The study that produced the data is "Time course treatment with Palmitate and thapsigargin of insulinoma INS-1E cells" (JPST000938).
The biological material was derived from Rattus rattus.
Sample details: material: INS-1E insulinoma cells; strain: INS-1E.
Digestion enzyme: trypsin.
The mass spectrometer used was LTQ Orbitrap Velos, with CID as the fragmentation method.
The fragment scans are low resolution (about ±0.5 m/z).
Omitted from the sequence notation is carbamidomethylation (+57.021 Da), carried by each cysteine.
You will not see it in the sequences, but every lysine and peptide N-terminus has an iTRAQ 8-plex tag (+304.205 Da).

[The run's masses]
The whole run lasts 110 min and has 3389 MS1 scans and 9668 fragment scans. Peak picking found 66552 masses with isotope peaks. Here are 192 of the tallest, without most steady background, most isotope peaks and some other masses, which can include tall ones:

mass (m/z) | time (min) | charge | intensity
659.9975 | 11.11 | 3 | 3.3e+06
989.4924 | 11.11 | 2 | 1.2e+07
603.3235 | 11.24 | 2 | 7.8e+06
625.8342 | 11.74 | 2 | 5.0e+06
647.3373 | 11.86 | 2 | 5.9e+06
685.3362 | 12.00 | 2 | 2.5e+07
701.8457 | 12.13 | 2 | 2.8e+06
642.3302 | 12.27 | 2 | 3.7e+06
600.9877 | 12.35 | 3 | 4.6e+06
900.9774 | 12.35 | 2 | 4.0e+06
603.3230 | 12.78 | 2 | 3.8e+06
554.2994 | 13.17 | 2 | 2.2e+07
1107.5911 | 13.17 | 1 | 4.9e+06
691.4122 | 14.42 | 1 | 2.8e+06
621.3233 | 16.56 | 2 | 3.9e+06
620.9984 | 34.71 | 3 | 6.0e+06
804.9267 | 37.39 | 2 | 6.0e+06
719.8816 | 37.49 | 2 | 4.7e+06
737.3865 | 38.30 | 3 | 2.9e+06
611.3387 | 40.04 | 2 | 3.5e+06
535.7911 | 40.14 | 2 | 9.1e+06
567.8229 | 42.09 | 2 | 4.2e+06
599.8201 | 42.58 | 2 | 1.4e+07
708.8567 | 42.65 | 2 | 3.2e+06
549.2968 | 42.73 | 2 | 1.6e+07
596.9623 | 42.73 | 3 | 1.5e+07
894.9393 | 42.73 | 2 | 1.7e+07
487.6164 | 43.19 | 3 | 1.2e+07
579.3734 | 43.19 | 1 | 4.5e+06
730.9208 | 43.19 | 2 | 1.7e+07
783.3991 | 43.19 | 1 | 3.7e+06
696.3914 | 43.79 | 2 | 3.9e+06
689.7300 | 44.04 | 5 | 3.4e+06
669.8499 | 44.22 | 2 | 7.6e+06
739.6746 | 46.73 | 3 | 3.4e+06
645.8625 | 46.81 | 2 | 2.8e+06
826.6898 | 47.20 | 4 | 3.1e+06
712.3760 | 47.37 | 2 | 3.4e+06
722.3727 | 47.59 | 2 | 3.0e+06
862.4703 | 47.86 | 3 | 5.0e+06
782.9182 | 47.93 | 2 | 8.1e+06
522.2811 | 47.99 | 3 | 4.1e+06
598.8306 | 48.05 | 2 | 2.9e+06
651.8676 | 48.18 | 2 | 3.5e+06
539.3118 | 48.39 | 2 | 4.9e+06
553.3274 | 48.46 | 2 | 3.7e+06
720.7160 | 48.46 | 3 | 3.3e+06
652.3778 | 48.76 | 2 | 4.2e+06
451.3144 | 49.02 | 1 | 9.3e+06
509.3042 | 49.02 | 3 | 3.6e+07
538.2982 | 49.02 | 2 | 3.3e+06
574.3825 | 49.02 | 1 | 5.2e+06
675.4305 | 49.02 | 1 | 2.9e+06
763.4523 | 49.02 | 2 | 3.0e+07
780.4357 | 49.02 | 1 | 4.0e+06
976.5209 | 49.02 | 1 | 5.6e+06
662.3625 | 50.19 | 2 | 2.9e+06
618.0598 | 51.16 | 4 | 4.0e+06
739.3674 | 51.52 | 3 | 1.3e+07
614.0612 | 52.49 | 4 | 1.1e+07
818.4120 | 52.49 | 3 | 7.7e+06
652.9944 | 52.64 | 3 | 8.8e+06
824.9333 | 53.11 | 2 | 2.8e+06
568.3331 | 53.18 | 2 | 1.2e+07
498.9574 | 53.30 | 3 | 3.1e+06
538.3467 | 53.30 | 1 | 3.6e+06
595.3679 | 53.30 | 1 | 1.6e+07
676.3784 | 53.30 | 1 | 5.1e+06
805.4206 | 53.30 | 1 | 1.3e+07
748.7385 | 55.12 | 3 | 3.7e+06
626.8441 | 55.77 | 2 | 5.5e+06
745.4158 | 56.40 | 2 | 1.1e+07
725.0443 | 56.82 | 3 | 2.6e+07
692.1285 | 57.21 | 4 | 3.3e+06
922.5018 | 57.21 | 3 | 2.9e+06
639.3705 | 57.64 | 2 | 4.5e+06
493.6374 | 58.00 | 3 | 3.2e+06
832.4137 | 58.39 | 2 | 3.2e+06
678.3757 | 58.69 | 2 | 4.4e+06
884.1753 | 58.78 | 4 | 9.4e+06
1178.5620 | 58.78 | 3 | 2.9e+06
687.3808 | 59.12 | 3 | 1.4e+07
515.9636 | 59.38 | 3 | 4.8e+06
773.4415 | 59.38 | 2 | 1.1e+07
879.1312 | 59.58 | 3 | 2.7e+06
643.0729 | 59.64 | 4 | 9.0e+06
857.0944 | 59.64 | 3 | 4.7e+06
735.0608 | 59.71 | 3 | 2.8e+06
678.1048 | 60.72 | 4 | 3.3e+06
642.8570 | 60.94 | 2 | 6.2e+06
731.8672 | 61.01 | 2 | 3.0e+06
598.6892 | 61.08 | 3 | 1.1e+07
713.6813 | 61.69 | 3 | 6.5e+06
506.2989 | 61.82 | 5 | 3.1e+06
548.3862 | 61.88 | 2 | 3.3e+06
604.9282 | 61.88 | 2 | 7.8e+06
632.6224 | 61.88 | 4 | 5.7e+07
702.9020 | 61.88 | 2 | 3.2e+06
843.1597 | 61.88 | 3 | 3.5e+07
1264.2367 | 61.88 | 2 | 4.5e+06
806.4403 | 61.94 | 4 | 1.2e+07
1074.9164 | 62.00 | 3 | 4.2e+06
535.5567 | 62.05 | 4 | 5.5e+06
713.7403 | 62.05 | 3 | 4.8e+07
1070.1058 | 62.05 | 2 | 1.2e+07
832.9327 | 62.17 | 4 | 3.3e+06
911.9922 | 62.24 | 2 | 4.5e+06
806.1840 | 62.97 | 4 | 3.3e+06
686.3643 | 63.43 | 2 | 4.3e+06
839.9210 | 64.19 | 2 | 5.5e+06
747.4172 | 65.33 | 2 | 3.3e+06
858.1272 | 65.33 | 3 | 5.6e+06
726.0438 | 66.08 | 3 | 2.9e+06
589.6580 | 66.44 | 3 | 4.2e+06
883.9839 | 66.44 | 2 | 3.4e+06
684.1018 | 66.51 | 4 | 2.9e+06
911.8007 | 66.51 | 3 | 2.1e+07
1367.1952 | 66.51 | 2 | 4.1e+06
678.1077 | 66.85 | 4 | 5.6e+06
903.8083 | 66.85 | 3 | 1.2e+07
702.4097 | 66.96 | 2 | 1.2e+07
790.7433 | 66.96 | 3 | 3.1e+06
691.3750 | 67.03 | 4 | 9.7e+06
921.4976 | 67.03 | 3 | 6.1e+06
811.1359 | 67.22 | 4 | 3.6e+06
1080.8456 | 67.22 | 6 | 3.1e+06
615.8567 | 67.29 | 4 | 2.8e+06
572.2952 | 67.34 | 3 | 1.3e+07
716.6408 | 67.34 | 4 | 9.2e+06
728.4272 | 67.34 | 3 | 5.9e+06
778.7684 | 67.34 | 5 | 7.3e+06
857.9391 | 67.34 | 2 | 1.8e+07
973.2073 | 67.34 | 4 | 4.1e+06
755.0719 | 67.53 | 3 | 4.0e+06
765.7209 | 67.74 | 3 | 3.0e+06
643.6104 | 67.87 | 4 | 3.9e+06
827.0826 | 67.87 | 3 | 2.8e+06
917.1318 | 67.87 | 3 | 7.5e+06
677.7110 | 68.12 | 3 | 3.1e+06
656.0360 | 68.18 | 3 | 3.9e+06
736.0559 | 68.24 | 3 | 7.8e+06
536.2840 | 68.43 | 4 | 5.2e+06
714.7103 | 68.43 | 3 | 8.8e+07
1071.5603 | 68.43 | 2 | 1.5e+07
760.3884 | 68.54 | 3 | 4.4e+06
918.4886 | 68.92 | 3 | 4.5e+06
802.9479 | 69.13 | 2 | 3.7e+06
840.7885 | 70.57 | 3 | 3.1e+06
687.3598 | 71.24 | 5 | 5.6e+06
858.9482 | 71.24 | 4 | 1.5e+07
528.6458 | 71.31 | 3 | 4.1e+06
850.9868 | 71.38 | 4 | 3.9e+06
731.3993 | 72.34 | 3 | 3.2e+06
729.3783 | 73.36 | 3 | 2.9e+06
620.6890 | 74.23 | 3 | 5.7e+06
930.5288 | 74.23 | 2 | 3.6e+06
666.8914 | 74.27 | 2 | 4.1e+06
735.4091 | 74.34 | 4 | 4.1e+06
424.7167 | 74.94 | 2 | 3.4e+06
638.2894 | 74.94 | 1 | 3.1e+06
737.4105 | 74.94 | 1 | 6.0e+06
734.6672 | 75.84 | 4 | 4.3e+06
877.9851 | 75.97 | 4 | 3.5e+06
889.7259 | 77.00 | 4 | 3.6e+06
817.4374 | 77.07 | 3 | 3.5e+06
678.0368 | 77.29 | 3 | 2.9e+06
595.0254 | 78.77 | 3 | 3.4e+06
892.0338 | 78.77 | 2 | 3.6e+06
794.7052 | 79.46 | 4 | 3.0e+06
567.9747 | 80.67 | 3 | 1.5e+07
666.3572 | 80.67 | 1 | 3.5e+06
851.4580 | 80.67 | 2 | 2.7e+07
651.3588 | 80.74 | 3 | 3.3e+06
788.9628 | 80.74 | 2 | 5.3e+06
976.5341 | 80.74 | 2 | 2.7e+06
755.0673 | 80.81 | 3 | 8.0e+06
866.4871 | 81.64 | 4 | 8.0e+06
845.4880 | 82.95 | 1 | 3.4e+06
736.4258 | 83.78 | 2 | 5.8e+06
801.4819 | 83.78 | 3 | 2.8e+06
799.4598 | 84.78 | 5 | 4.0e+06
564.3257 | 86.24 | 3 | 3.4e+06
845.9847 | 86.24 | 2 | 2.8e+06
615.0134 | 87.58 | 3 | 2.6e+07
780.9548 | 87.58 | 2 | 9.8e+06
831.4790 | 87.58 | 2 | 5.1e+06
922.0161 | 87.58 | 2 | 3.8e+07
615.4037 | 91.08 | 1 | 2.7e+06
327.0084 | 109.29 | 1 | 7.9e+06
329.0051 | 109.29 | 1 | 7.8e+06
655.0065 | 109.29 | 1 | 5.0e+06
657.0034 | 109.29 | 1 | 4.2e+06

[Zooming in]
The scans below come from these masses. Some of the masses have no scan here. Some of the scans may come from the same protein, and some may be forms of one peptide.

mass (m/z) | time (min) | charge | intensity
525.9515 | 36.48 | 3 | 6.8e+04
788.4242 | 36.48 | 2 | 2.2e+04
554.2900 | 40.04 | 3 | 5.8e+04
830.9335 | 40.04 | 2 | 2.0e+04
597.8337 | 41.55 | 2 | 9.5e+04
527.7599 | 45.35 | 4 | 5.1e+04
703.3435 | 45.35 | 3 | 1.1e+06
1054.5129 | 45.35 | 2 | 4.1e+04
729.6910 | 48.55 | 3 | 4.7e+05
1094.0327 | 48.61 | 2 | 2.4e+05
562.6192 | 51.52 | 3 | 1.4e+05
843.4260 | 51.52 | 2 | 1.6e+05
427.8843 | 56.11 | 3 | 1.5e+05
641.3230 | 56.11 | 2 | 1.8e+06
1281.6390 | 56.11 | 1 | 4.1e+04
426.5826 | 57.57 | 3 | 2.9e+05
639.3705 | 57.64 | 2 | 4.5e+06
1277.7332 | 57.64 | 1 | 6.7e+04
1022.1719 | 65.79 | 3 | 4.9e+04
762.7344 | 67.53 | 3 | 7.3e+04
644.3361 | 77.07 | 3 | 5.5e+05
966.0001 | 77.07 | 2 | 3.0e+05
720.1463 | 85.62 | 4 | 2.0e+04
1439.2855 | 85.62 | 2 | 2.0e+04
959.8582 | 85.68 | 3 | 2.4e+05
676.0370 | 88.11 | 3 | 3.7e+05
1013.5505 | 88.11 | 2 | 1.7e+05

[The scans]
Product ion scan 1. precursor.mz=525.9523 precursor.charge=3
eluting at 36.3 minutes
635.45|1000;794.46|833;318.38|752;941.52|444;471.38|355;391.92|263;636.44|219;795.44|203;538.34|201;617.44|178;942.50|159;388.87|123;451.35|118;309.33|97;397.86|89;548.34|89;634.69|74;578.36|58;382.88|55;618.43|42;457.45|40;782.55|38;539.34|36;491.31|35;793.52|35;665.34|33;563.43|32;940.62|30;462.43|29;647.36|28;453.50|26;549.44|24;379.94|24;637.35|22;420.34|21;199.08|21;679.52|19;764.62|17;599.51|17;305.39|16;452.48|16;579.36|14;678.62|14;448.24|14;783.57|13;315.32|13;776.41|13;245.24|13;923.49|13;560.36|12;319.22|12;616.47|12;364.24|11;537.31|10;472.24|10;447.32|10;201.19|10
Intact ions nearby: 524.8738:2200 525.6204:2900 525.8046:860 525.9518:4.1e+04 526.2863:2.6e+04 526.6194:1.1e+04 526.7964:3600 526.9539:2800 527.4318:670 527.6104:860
Interpreted peaks: y1 (451.35), y2 (538.34), y3 (635.45), y3++ (318.38), y4 (782.55), y4++ (391.92), b1 (420.34), b2 (491.31), b3 (578.36), b4 (665.34), b5 (794.46), b5++ (397.86), b6 (941.52), b6++ (471.38), b8++ (563.43), y3-H2O (617.44), y4-H2O++ (382.88), b4-H2O (647.36), b5-H2O++ (388.87), b6-H2O++ (462.43), y1 iso1 (452.48), y2 iso1 (539.34), b3 iso1 (579.36), y3 iso1 (636.44), y4 iso1 (783.57), b5 iso1 (795.44), b6 iso1 (942.50)
Candidate peptides:
- DASSEFPSK - 99%

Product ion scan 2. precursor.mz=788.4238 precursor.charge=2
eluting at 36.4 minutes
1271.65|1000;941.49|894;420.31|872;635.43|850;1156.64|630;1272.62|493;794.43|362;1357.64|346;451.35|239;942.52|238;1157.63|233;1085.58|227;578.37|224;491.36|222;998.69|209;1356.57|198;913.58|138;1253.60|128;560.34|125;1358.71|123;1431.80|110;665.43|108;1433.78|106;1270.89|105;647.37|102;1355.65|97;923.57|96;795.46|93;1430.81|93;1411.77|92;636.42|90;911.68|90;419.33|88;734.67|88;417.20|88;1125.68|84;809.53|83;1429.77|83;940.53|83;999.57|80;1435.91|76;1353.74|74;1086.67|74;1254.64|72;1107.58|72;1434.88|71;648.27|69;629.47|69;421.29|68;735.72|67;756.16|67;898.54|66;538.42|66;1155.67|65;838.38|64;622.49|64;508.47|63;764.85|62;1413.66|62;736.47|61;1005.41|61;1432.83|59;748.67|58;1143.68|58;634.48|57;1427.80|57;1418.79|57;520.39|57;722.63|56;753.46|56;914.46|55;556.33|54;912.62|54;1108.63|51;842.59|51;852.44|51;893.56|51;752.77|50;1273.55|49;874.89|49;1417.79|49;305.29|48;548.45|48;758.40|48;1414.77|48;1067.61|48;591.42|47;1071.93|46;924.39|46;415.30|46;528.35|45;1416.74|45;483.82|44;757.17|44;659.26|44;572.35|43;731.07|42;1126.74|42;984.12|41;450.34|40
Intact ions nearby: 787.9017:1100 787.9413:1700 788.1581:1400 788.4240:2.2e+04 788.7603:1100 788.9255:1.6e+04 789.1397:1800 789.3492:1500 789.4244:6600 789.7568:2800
Same neutral mass as scan 1, at another charge and at about the same time. Shared peaks include scan 1's b2, b3, b4, b5, b6, y1, y2 and y3.
Interpreted peaks: y1 (451.35), y2 (538.42), y3 (635.43), y5 (911.68), y6 (998.69), y7 (1085.58), y8 (1156.64), b1 (420.31), b2 (491.36), b3 (578.37), b4 (665.43), b5 (794.43), b6 (941.49), b8 (1125.68), y2-H2O (520.39), y5-H2O (893.56), y7-H2O (1067.61), b3-H2O (560.34), b4-H2O (647.37), b6-H2O (923.57), b8-H2O (1107.58), b1 iso1 (421.29), y3 iso1 (636.42), b5 iso1 (795.46), y5 iso1 (912.62), b6-H2O iso1 (924.39), b6 iso1 (942.52), y6 iso1 (999.57), y7 iso1 (1086.67), b8-H2O iso1 (1108.63), b8 iso1 (1126.74), y8 iso1 (1157.63)
Candidate peptides:
- DASSEFPSK - 99%

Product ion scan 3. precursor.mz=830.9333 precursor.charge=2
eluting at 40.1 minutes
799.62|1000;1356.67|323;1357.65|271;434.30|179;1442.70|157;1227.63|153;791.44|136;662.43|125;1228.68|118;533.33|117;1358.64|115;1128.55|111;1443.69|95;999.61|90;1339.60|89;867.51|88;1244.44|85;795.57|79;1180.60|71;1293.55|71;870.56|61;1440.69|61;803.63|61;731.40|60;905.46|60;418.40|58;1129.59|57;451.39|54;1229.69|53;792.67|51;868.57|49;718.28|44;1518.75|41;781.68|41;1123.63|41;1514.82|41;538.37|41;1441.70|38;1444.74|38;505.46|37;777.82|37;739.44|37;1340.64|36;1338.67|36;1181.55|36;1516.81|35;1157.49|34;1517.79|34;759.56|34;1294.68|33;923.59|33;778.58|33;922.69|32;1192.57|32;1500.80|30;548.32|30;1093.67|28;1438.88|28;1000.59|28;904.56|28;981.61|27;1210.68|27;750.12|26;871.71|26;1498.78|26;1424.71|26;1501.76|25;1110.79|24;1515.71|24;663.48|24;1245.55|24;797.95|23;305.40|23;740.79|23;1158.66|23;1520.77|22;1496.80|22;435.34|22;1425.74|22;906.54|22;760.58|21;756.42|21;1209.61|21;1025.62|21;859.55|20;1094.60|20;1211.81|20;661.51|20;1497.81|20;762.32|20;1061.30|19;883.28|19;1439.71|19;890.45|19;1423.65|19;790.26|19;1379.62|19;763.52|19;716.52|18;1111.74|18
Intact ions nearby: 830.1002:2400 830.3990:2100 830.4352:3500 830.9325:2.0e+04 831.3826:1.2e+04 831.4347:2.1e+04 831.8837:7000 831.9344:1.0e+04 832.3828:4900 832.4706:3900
Interpreted peaks: y1 (451.39), y2 (538.37), y3 (756.42), y4 (870.56), y5 (999.61), y6 (1128.55), y7 (1227.63), b1 (434.30), b2 (533.33), b3 (662.43), b4 (791.44), b5 (905.46), b6 (1123.63), y3-NH3 (739.44), y5-H2O (981.61), y7-H2O (1209.61), b7-H2O (1192.57), a2 (505.46), b1 iso1 (435.34), b3 iso1 (663.48), y4 iso1 (871.71), b5 iso1 (906.54), y5 iso1 (1000.59), y6 iso1 (1129.59), y7 iso1 (1228.68)
Candidate peptides:
- EVEENW[Dioxidation]SK - 90%

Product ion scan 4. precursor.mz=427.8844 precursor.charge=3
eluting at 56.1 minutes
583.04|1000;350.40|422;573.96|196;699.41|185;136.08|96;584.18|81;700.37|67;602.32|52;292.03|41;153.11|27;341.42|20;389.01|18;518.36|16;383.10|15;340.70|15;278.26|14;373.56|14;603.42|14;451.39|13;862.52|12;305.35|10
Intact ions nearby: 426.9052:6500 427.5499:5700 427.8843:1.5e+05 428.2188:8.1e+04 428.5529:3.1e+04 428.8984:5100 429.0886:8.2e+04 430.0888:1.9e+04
Interpreted peaks: y5 (602.32), y6 (699.41), y6++ (350.40), y7 (862.52), b7++ (583.04), y6-H2O++ (341.42), b7-H2O++ (573.96), immonium Y (136.08), y5 iso1 (603.42), y6 iso1 (700.37)
Candidate peptides:
- DYPFHAEV - 98%

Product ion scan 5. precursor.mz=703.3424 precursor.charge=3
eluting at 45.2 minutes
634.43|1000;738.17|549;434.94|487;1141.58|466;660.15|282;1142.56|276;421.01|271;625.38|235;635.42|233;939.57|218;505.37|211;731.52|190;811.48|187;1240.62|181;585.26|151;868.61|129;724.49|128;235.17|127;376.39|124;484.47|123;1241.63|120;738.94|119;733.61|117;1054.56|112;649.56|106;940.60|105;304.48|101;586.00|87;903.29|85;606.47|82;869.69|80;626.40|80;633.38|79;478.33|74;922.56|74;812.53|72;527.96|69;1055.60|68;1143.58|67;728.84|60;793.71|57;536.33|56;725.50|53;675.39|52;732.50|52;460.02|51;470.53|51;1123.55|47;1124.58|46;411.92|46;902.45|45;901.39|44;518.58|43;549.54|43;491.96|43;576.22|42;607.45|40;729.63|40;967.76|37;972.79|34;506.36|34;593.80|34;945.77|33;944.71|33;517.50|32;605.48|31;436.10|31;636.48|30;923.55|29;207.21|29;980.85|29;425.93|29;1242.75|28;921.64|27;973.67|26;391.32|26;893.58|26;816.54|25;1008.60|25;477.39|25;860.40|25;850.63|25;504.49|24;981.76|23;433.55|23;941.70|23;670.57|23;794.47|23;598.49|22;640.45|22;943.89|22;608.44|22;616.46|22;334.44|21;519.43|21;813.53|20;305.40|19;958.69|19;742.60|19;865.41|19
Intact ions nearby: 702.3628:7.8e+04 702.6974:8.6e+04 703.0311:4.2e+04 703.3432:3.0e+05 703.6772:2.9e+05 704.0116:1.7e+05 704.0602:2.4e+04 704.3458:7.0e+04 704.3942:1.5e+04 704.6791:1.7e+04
Interpreted peaks: y3 (391.32), y4 (478.33), y5 (625.38), y6 (724.49), y7 (811.48), y8 (939.57), y10 (1141.58), y11 (1240.62), y13++ (738.17), b1 (376.39), b2 (505.37), b3 (634.43), b4 (731.52), b5 (868.61), b5++ (434.94), b6++ (484.47), b8++ (585.26), b9++ (649.56), b14++ (903.29), b11-H2O++ (733.61), a2 (477.39), a3 (606.47), y9 or b7 (1054.56), b2 iso1 (506.36), y5 iso1 (626.40), b3 iso1 (635.42), y6 iso1 (725.50), b4 iso1 (732.50), y7 iso1 (812.53), b5 iso1 (869.69), y8 iso1 (940.60), y10 iso1 (1142.56), y11 iso1 (1241.63)
Candidate peptides:
- AEEPHVSDQSVFSSER - 99%

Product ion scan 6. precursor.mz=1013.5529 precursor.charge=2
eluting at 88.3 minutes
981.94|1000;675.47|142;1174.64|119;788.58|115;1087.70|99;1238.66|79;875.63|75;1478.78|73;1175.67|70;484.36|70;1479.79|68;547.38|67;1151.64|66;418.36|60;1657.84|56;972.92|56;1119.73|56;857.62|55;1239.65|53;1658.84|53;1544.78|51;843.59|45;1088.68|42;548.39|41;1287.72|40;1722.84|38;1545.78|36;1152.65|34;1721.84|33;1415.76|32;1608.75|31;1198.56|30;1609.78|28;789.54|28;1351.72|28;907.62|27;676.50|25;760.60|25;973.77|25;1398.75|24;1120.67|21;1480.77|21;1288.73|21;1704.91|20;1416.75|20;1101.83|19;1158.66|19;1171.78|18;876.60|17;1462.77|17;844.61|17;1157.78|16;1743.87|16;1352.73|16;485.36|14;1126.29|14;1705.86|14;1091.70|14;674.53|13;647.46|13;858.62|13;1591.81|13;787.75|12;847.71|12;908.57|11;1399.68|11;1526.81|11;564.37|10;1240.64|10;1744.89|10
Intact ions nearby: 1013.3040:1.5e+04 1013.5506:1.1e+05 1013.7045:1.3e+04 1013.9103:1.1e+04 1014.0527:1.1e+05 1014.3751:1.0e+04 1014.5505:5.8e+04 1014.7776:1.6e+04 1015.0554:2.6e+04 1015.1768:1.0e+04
Interpreted peaks: y4 (548.39), y7 (907.62), y9 (1151.64), y10 (1238.66), y11 (1351.72), y13 (1608.75), b1 (418.36), b2 (547.38), b3 (675.47), b4 (788.58), b5 (875.63), b7 (1119.73), b10 (1478.78), b12 (1704.91), b5-H2O (857.62), a3 (647.46), a4 (760.60), b4 iso1 (789.54), b5 iso1 (876.60), y7 iso1 (908.57), b7 iso1 (1120.67), y9 iso1 (1152.65), y10 iso1 (1239.65), y11 iso1 (1352.73), y13 iso1 (1609.78), b12 iso1 (1705.86)
Candidate peptides:
- LEQISPFPFDLIM[Oxidation]R - 99%

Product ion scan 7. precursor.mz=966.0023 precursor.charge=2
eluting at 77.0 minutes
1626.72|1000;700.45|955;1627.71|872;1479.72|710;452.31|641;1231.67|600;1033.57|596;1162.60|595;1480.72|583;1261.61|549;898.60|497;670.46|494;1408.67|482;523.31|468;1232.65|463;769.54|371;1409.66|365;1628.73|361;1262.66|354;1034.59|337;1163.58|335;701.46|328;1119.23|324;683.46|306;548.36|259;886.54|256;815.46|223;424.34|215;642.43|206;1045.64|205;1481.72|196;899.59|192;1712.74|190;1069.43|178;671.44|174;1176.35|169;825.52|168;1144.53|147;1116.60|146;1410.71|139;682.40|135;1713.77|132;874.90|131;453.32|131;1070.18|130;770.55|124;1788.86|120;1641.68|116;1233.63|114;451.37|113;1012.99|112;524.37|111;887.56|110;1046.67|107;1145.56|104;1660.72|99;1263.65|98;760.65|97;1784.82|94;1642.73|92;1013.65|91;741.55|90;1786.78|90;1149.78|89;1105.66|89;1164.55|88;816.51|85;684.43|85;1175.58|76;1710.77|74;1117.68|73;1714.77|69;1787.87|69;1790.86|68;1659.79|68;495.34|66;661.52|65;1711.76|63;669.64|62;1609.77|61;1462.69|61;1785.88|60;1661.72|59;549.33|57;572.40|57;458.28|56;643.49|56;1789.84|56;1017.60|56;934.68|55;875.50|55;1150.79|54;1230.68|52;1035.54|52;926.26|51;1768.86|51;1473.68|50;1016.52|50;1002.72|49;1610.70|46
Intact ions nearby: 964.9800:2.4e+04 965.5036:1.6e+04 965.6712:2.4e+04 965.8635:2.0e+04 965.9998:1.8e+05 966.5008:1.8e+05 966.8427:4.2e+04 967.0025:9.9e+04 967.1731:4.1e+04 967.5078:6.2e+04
Interpreted peaks: y4 (458.28), y5 (572.40), y6 (700.45), y7 (815.46), y8 (886.54), y9 (1033.57), y10 (1162.60), y11 (1261.61), y12 (1408.67), y13 (1479.72), b1 (452.31), b2 (523.31), b3 (670.46), b4 (769.54), b5 (898.60), b6 (1045.64), b7 (1116.60), b8 (1231.67), b10 (1473.68), b12 (1659.79), y6-H2O (682.40), y9-NH3 (1016.52), y10-H2O (1144.53), y13-NH3 (1462.69), a1 (424.34), a2 (495.34), a3 (642.43), a4 (741.55), a6 (1017.60), b1 iso1 (453.32), b2 iso1 (524.37), b3 iso1 (671.44), y6 iso1 (701.46), b4 iso1 (770.55), y7 iso1 (816.51), y8 iso1 (887.56), b5 iso1 (899.59), y9 iso1 (1034.59), b6 iso1 (1046.67), b7 iso1 (1117.68), y10 iso1 (1163.58), b8 iso1 (1232.65), y11 iso1 (1262.66), y12 iso1 (1409.66), y13 iso1 (1480.72)
Candidate peptides:
- FAFVEFADQNSVPR - 99%

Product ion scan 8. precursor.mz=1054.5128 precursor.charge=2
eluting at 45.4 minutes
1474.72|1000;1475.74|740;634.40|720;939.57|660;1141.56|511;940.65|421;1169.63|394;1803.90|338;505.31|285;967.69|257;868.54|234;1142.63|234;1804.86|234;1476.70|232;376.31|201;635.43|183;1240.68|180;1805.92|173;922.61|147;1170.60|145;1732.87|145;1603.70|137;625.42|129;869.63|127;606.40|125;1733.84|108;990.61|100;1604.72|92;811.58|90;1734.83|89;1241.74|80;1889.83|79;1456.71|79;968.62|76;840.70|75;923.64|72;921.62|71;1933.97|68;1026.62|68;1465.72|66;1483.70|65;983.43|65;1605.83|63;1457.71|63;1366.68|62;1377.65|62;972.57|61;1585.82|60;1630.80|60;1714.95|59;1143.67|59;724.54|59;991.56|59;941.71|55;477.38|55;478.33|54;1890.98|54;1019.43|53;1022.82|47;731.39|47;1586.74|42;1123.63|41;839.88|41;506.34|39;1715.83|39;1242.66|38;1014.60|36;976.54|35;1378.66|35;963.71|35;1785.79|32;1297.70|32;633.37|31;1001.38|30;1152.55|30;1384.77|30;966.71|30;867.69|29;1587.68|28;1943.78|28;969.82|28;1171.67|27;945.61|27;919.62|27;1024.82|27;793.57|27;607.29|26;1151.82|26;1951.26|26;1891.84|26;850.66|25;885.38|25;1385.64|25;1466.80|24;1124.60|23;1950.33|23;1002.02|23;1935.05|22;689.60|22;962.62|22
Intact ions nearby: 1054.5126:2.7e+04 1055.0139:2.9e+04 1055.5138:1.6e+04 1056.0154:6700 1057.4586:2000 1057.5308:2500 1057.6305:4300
The same neutral mass as scan 5, at another charge and at about the same time. Shared peaks include that scan's b5, y4, y5, y6, y7, y8, y10 and y11.
Interpreted peaks: y4 (478.33), y5 (625.42), y6 (724.54), y7 (811.58), y8 (939.57), y10 (1141.56), y11 (1240.68), y12 (1377.65), y13 (1474.72), y14 (1603.70), y15 (1732.87), b1 (376.31), b2 (505.31), b3 (634.40), b4 (731.39), b5 (868.54), b8 (1169.63), b9 (1297.70), b10 (1384.77), b11 (1483.70), b12 (1630.80), b15 (1933.97), y10-H2O (1123.63), y13-H2O (1456.71), y14-H2O (1585.82), b10-H2O (1366.68), b11-H2O (1465.72), a2 (477.38), a3 (606.40), a7 (1026.62), b6 or b15++ (967.69), b2 iso1 (506.34), b3 iso1 (635.43), b5 iso1 (869.63), y8 iso1 (940.65), y10 iso1 (1142.63), b8 iso1 (1170.60), y11 iso1 (1241.74), y12 iso1 (1378.66), b10 iso1 (1385.64), y13 iso1 (1475.74), y14 iso1 (1604.72), y15 iso1 (1733.84), b15 iso1 (1935.05)
Candidate peptides:
- AEEPHVSDQSVFSSER - 99%

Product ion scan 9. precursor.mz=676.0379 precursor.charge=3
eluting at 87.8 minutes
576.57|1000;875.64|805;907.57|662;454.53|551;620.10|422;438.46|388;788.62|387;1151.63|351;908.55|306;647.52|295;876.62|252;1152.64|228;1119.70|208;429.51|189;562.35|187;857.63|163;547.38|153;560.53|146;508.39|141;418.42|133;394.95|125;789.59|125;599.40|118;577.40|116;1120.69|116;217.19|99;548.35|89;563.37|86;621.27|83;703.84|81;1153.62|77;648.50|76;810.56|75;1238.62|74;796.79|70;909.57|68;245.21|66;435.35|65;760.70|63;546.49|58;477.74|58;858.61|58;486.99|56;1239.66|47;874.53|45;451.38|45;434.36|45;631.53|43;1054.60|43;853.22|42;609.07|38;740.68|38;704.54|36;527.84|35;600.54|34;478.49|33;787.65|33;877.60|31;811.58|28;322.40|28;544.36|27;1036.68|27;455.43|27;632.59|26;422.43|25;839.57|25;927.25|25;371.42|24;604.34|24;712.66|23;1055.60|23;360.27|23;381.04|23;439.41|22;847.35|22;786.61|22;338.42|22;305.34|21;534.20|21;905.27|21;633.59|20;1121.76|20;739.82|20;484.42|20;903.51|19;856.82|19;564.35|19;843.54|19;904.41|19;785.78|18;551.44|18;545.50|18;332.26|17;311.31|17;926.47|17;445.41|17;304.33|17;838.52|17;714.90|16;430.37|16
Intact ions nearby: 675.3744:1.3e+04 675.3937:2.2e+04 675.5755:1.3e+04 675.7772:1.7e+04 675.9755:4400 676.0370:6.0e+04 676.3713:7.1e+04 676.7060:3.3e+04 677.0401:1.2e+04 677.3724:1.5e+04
The same neutral mass as scan 6, at another charge and at about the same time. Shared peaks include that scan's b1, b2, b4, b5, b7, y7, y9 and y10.
Interpreted peaks: y3 (435.35), y6 (810.56), y7 (907.57), y7++ (454.53), y8 (1054.60), y8++ (527.84), y9 (1151.63), y9++ (576.57), y10 (1238.62), y10++ (620.10), b1 (418.42), b2 (547.38), b4 (788.62), b4++ (394.95), b5 (875.64), b5++ (438.46), b7 (1119.70), b7++ (560.53), b8++ (609.07), b12++ (853.22), b5-H2O (857.63), a3 (647.52), b4 iso1 (789.59), y6 iso1 (811.58), b5 iso1 (876.62), y7 iso1 (908.55), y8 iso1 (1055.60), b7 iso1 (1120.69), y9 iso1 (1152.64), y10 iso1 (1239.66)
Candidate peptides:
- LEQISPFPFDLIM[Oxidation]R - 99%

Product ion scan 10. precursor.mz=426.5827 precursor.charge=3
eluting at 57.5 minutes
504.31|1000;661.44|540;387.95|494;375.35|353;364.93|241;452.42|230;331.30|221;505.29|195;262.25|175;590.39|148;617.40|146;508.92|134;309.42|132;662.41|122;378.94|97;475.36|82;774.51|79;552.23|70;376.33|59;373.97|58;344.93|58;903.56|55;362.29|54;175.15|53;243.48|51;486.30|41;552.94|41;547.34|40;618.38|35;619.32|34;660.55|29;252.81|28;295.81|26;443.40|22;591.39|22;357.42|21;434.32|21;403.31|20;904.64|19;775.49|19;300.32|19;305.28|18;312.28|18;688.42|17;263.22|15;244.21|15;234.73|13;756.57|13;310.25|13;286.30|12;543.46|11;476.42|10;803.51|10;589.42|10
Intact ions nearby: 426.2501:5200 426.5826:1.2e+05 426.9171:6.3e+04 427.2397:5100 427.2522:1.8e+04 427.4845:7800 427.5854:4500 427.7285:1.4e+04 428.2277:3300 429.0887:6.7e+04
Interpreted peaks: y1 (175.15), y2 (262.25), y3 (375.35), y4 (504.31), y4++ (252.81), y5 (617.40), y5++ (309.42), y6 (688.42), y6++ (344.93), y7 (803.51), b1 (362.29), b2 (475.36), b3 (590.39), b4 (661.44), b4++ (331.30), b5 (774.51), b5++ (387.95), b6 (903.56), b6++ (452.42), b7++ (508.92), y4-H2O (486.30), b5-H2O++ (378.94), b6-H2O++ (443.40), y3 iso1 (376.33), b2 iso1 (476.42), y4 iso1 (505.29), b3 iso1 (591.39), y5 iso1 (618.38), b4 iso1 (662.41), b5 iso1 (775.49), b6 iso1 (904.64)
Candidate peptides:
- GLDAIELSR - 99%

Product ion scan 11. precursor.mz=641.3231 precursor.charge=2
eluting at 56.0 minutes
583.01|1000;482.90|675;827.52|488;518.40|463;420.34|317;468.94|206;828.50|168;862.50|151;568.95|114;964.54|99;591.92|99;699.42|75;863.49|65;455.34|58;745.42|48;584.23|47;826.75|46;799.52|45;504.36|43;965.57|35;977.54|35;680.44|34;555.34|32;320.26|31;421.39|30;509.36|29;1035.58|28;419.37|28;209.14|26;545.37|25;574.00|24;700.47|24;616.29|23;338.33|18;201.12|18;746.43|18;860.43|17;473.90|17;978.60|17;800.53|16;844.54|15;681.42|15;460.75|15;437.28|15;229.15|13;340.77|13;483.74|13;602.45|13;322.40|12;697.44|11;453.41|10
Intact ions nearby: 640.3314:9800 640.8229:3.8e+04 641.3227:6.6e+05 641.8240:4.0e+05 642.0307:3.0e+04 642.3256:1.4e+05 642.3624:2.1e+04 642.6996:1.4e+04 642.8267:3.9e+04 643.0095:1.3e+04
Same neutral mass as scan 4, at another charge and at about the same time. Shared peaks include scan 4's b7++, y6 and y7.
Interpreted peaks: y4 (455.34), y6 (699.42), y7 (862.50), b1 (420.34), b3 (680.44), b4 (827.52), b5 (964.54), b5++ (482.90), b6 (1035.58), b6++ (518.40), b7++ (583.01), a2 (555.34), a4 (799.52), b1 iso1 (421.39), y6 iso1 (700.47), b4 iso1 (828.50), y7 iso1 (863.49), b5 iso1 (965.57)
Candidate peptides:
- DYPFHAEV - 99%

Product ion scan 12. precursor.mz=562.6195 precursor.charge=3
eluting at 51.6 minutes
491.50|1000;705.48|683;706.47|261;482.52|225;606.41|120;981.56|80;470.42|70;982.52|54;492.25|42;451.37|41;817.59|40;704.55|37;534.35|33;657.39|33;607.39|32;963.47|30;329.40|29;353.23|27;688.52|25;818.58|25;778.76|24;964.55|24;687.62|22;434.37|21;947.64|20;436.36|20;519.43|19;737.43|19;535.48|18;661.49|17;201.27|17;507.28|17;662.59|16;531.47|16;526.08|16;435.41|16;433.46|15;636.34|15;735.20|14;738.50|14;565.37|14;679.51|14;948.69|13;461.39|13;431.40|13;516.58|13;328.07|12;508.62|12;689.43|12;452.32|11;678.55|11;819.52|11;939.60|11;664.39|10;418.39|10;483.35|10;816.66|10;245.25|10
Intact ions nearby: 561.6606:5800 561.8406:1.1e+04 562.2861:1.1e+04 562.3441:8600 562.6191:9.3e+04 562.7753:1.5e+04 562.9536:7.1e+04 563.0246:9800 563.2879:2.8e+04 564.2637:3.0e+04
Interpreted peaks: y3 (436.36), y8 (981.56), y8++ (491.50), b3 (606.41), b4 (705.48), y8-H2O (963.47), y8-H2O++ (482.52), b3 iso1 (607.39), b4 iso1 (706.47), y8-H2O iso1 (964.55), y8 iso1 (982.52)
Candidate peptides:
- SDVVPM[Oxidation]TAENFR - 99%

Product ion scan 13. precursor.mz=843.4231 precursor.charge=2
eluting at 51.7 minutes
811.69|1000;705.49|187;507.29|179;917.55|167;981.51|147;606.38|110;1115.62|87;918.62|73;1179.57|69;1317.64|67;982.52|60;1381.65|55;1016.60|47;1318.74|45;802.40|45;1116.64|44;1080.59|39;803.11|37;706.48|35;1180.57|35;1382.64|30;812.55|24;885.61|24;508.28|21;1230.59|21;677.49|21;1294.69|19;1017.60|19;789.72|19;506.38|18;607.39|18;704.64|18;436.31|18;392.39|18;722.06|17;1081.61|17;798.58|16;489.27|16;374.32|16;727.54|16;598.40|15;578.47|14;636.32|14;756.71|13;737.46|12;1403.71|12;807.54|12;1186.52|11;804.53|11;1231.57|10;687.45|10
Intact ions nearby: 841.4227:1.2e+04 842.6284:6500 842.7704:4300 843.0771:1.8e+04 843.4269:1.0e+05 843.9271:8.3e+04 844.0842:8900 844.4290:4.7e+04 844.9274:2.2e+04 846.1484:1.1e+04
Same neutral mass as scan 12, in a different charge state and at about the same time. Recurring here: scan 12's b3, b4, y3 and y8.
Interpreted peaks: y3 (436.31), y5 (636.32), y8 (981.51), y9 (1080.59), y10 (1179.57), b2 (507.29), b3 (606.38), b4 (705.49), b5 (802.40), a4 (677.49), b2 iso1 (508.28), b3 iso1 (607.39), b4 iso1 (706.48), y8 iso1 (982.52), y9 iso1 (1081.61), y10 iso1 (1180.57)
Candidate peptides:
- SDVVPM[Oxidation]TAENFR - 99%

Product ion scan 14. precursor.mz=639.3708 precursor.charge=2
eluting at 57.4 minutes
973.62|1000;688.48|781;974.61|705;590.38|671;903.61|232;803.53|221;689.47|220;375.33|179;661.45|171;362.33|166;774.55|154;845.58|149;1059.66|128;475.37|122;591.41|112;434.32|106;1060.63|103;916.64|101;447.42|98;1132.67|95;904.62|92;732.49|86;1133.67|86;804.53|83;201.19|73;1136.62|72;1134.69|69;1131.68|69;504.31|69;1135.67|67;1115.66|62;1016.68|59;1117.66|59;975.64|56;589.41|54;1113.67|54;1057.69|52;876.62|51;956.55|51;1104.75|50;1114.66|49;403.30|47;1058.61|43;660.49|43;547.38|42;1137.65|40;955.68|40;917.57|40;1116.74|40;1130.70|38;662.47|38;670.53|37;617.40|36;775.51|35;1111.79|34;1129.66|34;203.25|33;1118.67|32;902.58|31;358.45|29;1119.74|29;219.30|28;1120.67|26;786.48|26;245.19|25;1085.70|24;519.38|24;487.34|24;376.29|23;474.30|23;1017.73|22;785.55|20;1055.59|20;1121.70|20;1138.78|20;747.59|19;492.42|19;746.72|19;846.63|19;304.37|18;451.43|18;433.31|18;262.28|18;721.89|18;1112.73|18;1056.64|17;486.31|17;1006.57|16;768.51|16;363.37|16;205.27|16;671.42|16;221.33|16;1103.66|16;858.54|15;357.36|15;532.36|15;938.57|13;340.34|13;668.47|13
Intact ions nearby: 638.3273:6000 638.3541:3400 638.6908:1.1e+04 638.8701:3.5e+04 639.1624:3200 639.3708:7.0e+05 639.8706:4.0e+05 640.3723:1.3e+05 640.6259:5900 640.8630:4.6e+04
Same neutral mass as scan 10, in a different charge state and at about the same time. Shared peaks include that scan's b5, b6, y2, y3, y4, y5, y6 and y7.
Interpreted peaks: y2 (262.28), y3 (375.33), y4 (504.31), y5 (617.40), y6 (688.48), y7 (803.53), y8 (916.64), b1 (362.33), b2 (475.37), b3 (590.38), b4 (661.45), b5 (774.55), b6 (903.61), b7 (1016.68), b8 (1103.66), y2-NH3 (245.19), y4-NH3 (487.34), y6-H2O (670.53), y7-H2O (785.55), y7-NH3 (786.48), b8-H2O (1085.70), a2 (447.42), b1 iso1 (363.37), y3 iso1 (376.29), b3 iso1 (591.41), b4 iso1 (662.47), y6 iso1 (689.47), b5 iso1 (775.51), y7 iso1 (804.53), b6 iso1 (904.62), y8 iso1 (917.57), b7 iso1 (1017.73)
Candidate peptides:
- GLDAIELSR - 99%

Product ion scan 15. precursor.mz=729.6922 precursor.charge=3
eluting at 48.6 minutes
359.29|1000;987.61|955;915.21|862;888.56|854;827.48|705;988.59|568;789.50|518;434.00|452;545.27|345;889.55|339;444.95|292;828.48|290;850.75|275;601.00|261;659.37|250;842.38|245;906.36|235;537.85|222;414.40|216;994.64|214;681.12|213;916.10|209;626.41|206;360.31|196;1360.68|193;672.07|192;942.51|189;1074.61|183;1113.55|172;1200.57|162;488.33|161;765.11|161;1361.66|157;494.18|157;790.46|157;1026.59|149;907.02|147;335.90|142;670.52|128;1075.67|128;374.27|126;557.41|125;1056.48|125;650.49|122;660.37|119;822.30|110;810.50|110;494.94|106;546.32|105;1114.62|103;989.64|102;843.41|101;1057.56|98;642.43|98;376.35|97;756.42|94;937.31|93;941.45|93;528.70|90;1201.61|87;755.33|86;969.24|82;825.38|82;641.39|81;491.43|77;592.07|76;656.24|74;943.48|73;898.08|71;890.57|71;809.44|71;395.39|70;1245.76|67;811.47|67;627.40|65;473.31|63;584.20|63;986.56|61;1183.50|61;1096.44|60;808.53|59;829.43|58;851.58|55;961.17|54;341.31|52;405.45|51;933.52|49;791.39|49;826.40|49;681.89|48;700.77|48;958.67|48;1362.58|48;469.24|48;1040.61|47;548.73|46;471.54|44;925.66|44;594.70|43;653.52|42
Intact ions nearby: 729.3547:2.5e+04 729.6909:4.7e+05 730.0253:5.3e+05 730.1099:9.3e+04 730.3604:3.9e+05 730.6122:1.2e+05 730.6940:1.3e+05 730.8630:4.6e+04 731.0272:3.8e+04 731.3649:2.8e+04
Interpreted peaks: y3 (359.29), y4 (488.33), y5 (545.27), y6 (659.37), y8 (827.48), y8++ (414.40), y9 (942.51), y10 (1056.48), y11 (1113.55), y11++ (557.41), y12 (1200.57), y12++ (601.00), y13++ (650.49), b1 (376.35), b3 (626.41), b4 (789.50), b5 (888.56), b6 (987.61), b7 (1074.61), b9 (1245.76), b10 (1360.68), b10++ (681.12), b12++ (765.11), b13++ (822.30), b14++ (850.75), b15++ (915.21), y3-H2O (341.31), y8-H2O (809.44), b10-H2O++ (672.07), y6-H2O or y13-H2O++ (641.39), y3 iso1 (360.31), y5 iso1 (546.32), b3 iso1 (627.40), y6 iso1 (660.37), b4 iso1 (790.46), y8 iso1 (828.48), b5 iso1 (889.55), y9 iso1 (943.48), b6 iso1 (988.59), y10 iso1 (1057.56), b7 iso1 (1075.67), y11 iso1 (1114.62), y12 iso1 (1201.61), b10 iso1 (1361.66)
Candidate peptides:
- ASYYVVSGNDPANGEPSR - 99%

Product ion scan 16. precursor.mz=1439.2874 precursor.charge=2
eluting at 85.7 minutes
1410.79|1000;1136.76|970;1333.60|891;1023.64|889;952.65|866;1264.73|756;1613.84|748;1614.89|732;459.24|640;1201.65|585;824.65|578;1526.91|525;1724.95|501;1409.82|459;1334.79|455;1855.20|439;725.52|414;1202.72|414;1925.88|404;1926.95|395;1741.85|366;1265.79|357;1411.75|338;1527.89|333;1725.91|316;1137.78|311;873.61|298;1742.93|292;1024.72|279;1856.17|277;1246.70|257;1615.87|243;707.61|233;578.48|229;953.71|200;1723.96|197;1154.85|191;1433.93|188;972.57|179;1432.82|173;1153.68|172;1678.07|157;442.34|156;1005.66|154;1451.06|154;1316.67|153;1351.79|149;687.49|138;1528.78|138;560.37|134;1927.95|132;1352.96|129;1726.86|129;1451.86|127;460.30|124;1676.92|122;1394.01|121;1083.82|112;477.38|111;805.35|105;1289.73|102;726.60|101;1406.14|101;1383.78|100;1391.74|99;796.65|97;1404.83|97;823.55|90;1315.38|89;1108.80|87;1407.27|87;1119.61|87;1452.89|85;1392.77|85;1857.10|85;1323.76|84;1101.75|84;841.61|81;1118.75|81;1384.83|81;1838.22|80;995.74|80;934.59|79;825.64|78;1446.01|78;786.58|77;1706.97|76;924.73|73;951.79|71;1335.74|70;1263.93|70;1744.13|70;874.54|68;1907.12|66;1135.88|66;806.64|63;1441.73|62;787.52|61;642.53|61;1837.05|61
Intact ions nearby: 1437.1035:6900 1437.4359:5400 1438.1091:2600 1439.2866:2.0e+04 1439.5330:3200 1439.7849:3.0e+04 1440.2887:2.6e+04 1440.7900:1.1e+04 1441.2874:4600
Interpreted peaks: y4 (459.24), y6 (687.49), y7 (786.58), y8 (873.61), y9 (972.57), y11 (1201.65), y14 (1526.91), y15 (1613.84), y16 (1741.85), y17 (1855.20), y18 (1925.88), b2 (477.38), b3 (578.48), b4 (725.52), b5 (824.65), b6 (952.65), b7 (1023.64), b8 (1136.76), b9 (1264.73), b10 (1351.79), b11 (1451.06), b13 (1676.92), y4-NH3 (442.34), y16-H2O (1723.96), y17-H2O (1837.05), b3-H2O (560.37), b4-H2O (707.61), b5-H2O (806.64), b6-H2O (934.59), b7-H2O (1005.66), b8-H2O (1118.75), b8-NH3 (1119.61), b9-H2O (1246.70), b11-H2O (1432.82), b11-NH3 (1433.93), a5 (796.65), a6 (924.73), a7 (995.74), a8 (1108.80), a10 (1323.76), y4 iso1 (460.30), b4 iso1 (726.60), b5 iso1 (825.64), y8 iso1 (874.54), b6 iso1 (953.71), b7 iso1 (1024.72), b8 iso1 (1137.78), y11 iso1 (1202.72), b9 iso1 (1265.79), b10 iso1 (1352.96), y14 iso1 (1527.89), y15 iso1 (1614.89), b13 iso1 (1678.07), y16 iso1 (1742.93), y17 iso1 (1856.17), y18 iso1 (1926.95)
Candidate peptides:
- TATFVQALQSVPETQVSVLDNGLR - 99%

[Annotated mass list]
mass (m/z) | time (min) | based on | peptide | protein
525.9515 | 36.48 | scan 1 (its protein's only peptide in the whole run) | DASSEFPSK | Smc5 (rests on one peptide)
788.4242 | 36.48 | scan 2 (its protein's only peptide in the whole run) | DASSEFPSK | Smc5 (rests on one peptide)
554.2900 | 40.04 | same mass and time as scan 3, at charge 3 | EVEENW[Dioxidation]SK | Ubr4
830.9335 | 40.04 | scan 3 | EVEENW[Dioxidation]SK | Ubr4
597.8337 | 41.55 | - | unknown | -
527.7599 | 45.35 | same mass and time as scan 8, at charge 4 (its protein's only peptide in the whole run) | AEEPHVSDQSVFSSER | Tmpo (rests on one peptide)
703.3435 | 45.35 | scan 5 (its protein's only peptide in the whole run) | AEEPHVSDQSVFSSER | Tmpo (rests on one peptide)
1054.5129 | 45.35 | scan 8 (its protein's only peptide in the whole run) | AEEPHVSDQSVFSSER | Tmpo (rests on one peptide)
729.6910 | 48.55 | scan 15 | ASYYVVSGNDPANGEPSR | Map1a
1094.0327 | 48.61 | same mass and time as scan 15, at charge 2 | ASYYVVSGNDPANGEPSR | Map1a
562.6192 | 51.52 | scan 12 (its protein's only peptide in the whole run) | SDVVPM[Oxidation]TAENFR | Ppie (rests on one peptide)
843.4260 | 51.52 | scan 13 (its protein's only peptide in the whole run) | SDVVPM[Oxidation]TAENFR | Ppie (rests on one peptide)
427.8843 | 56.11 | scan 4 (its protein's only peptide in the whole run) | DYPFHAEV | Akr1b1 (rests on one peptide)
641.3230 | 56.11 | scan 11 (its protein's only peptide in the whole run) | DYPFHAEV | Akr1b1 (rests on one peptide)
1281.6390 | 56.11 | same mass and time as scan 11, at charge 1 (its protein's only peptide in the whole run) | DYPFHAEV | Akr1b1 (rests on one peptide)
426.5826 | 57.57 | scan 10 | GLDAIELSR | Lrpprc
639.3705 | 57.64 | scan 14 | GLDAIELSR | Lrpprc
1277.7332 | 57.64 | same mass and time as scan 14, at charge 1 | GLDAIELSR | Lrpprc
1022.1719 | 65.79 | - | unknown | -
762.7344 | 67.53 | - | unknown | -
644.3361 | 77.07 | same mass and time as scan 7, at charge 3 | FAFVEFADQNSVPR | Srek1
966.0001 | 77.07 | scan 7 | FAFVEFADQNSVPR | Srek1
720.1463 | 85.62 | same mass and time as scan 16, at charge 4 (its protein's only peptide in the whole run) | TATFVQALQSVPETQVSVLDNGLR | Uqcrc1 (rests on one peptide)
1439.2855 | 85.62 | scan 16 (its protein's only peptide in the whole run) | TATFVQALQSVPETQVSVLDNGLR | Uqcrc1 (rests on one peptide)
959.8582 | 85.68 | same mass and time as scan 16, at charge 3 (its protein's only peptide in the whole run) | TATFVQALQSVPETQVSVLDNGLR | Uqcrc1 (rests on one peptide)
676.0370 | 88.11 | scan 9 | LEQISPFPFDLIM[Oxidation]R | Ogdhl
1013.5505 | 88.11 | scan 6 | LEQISPFPFDLIM[Oxidation]R | Ogdhl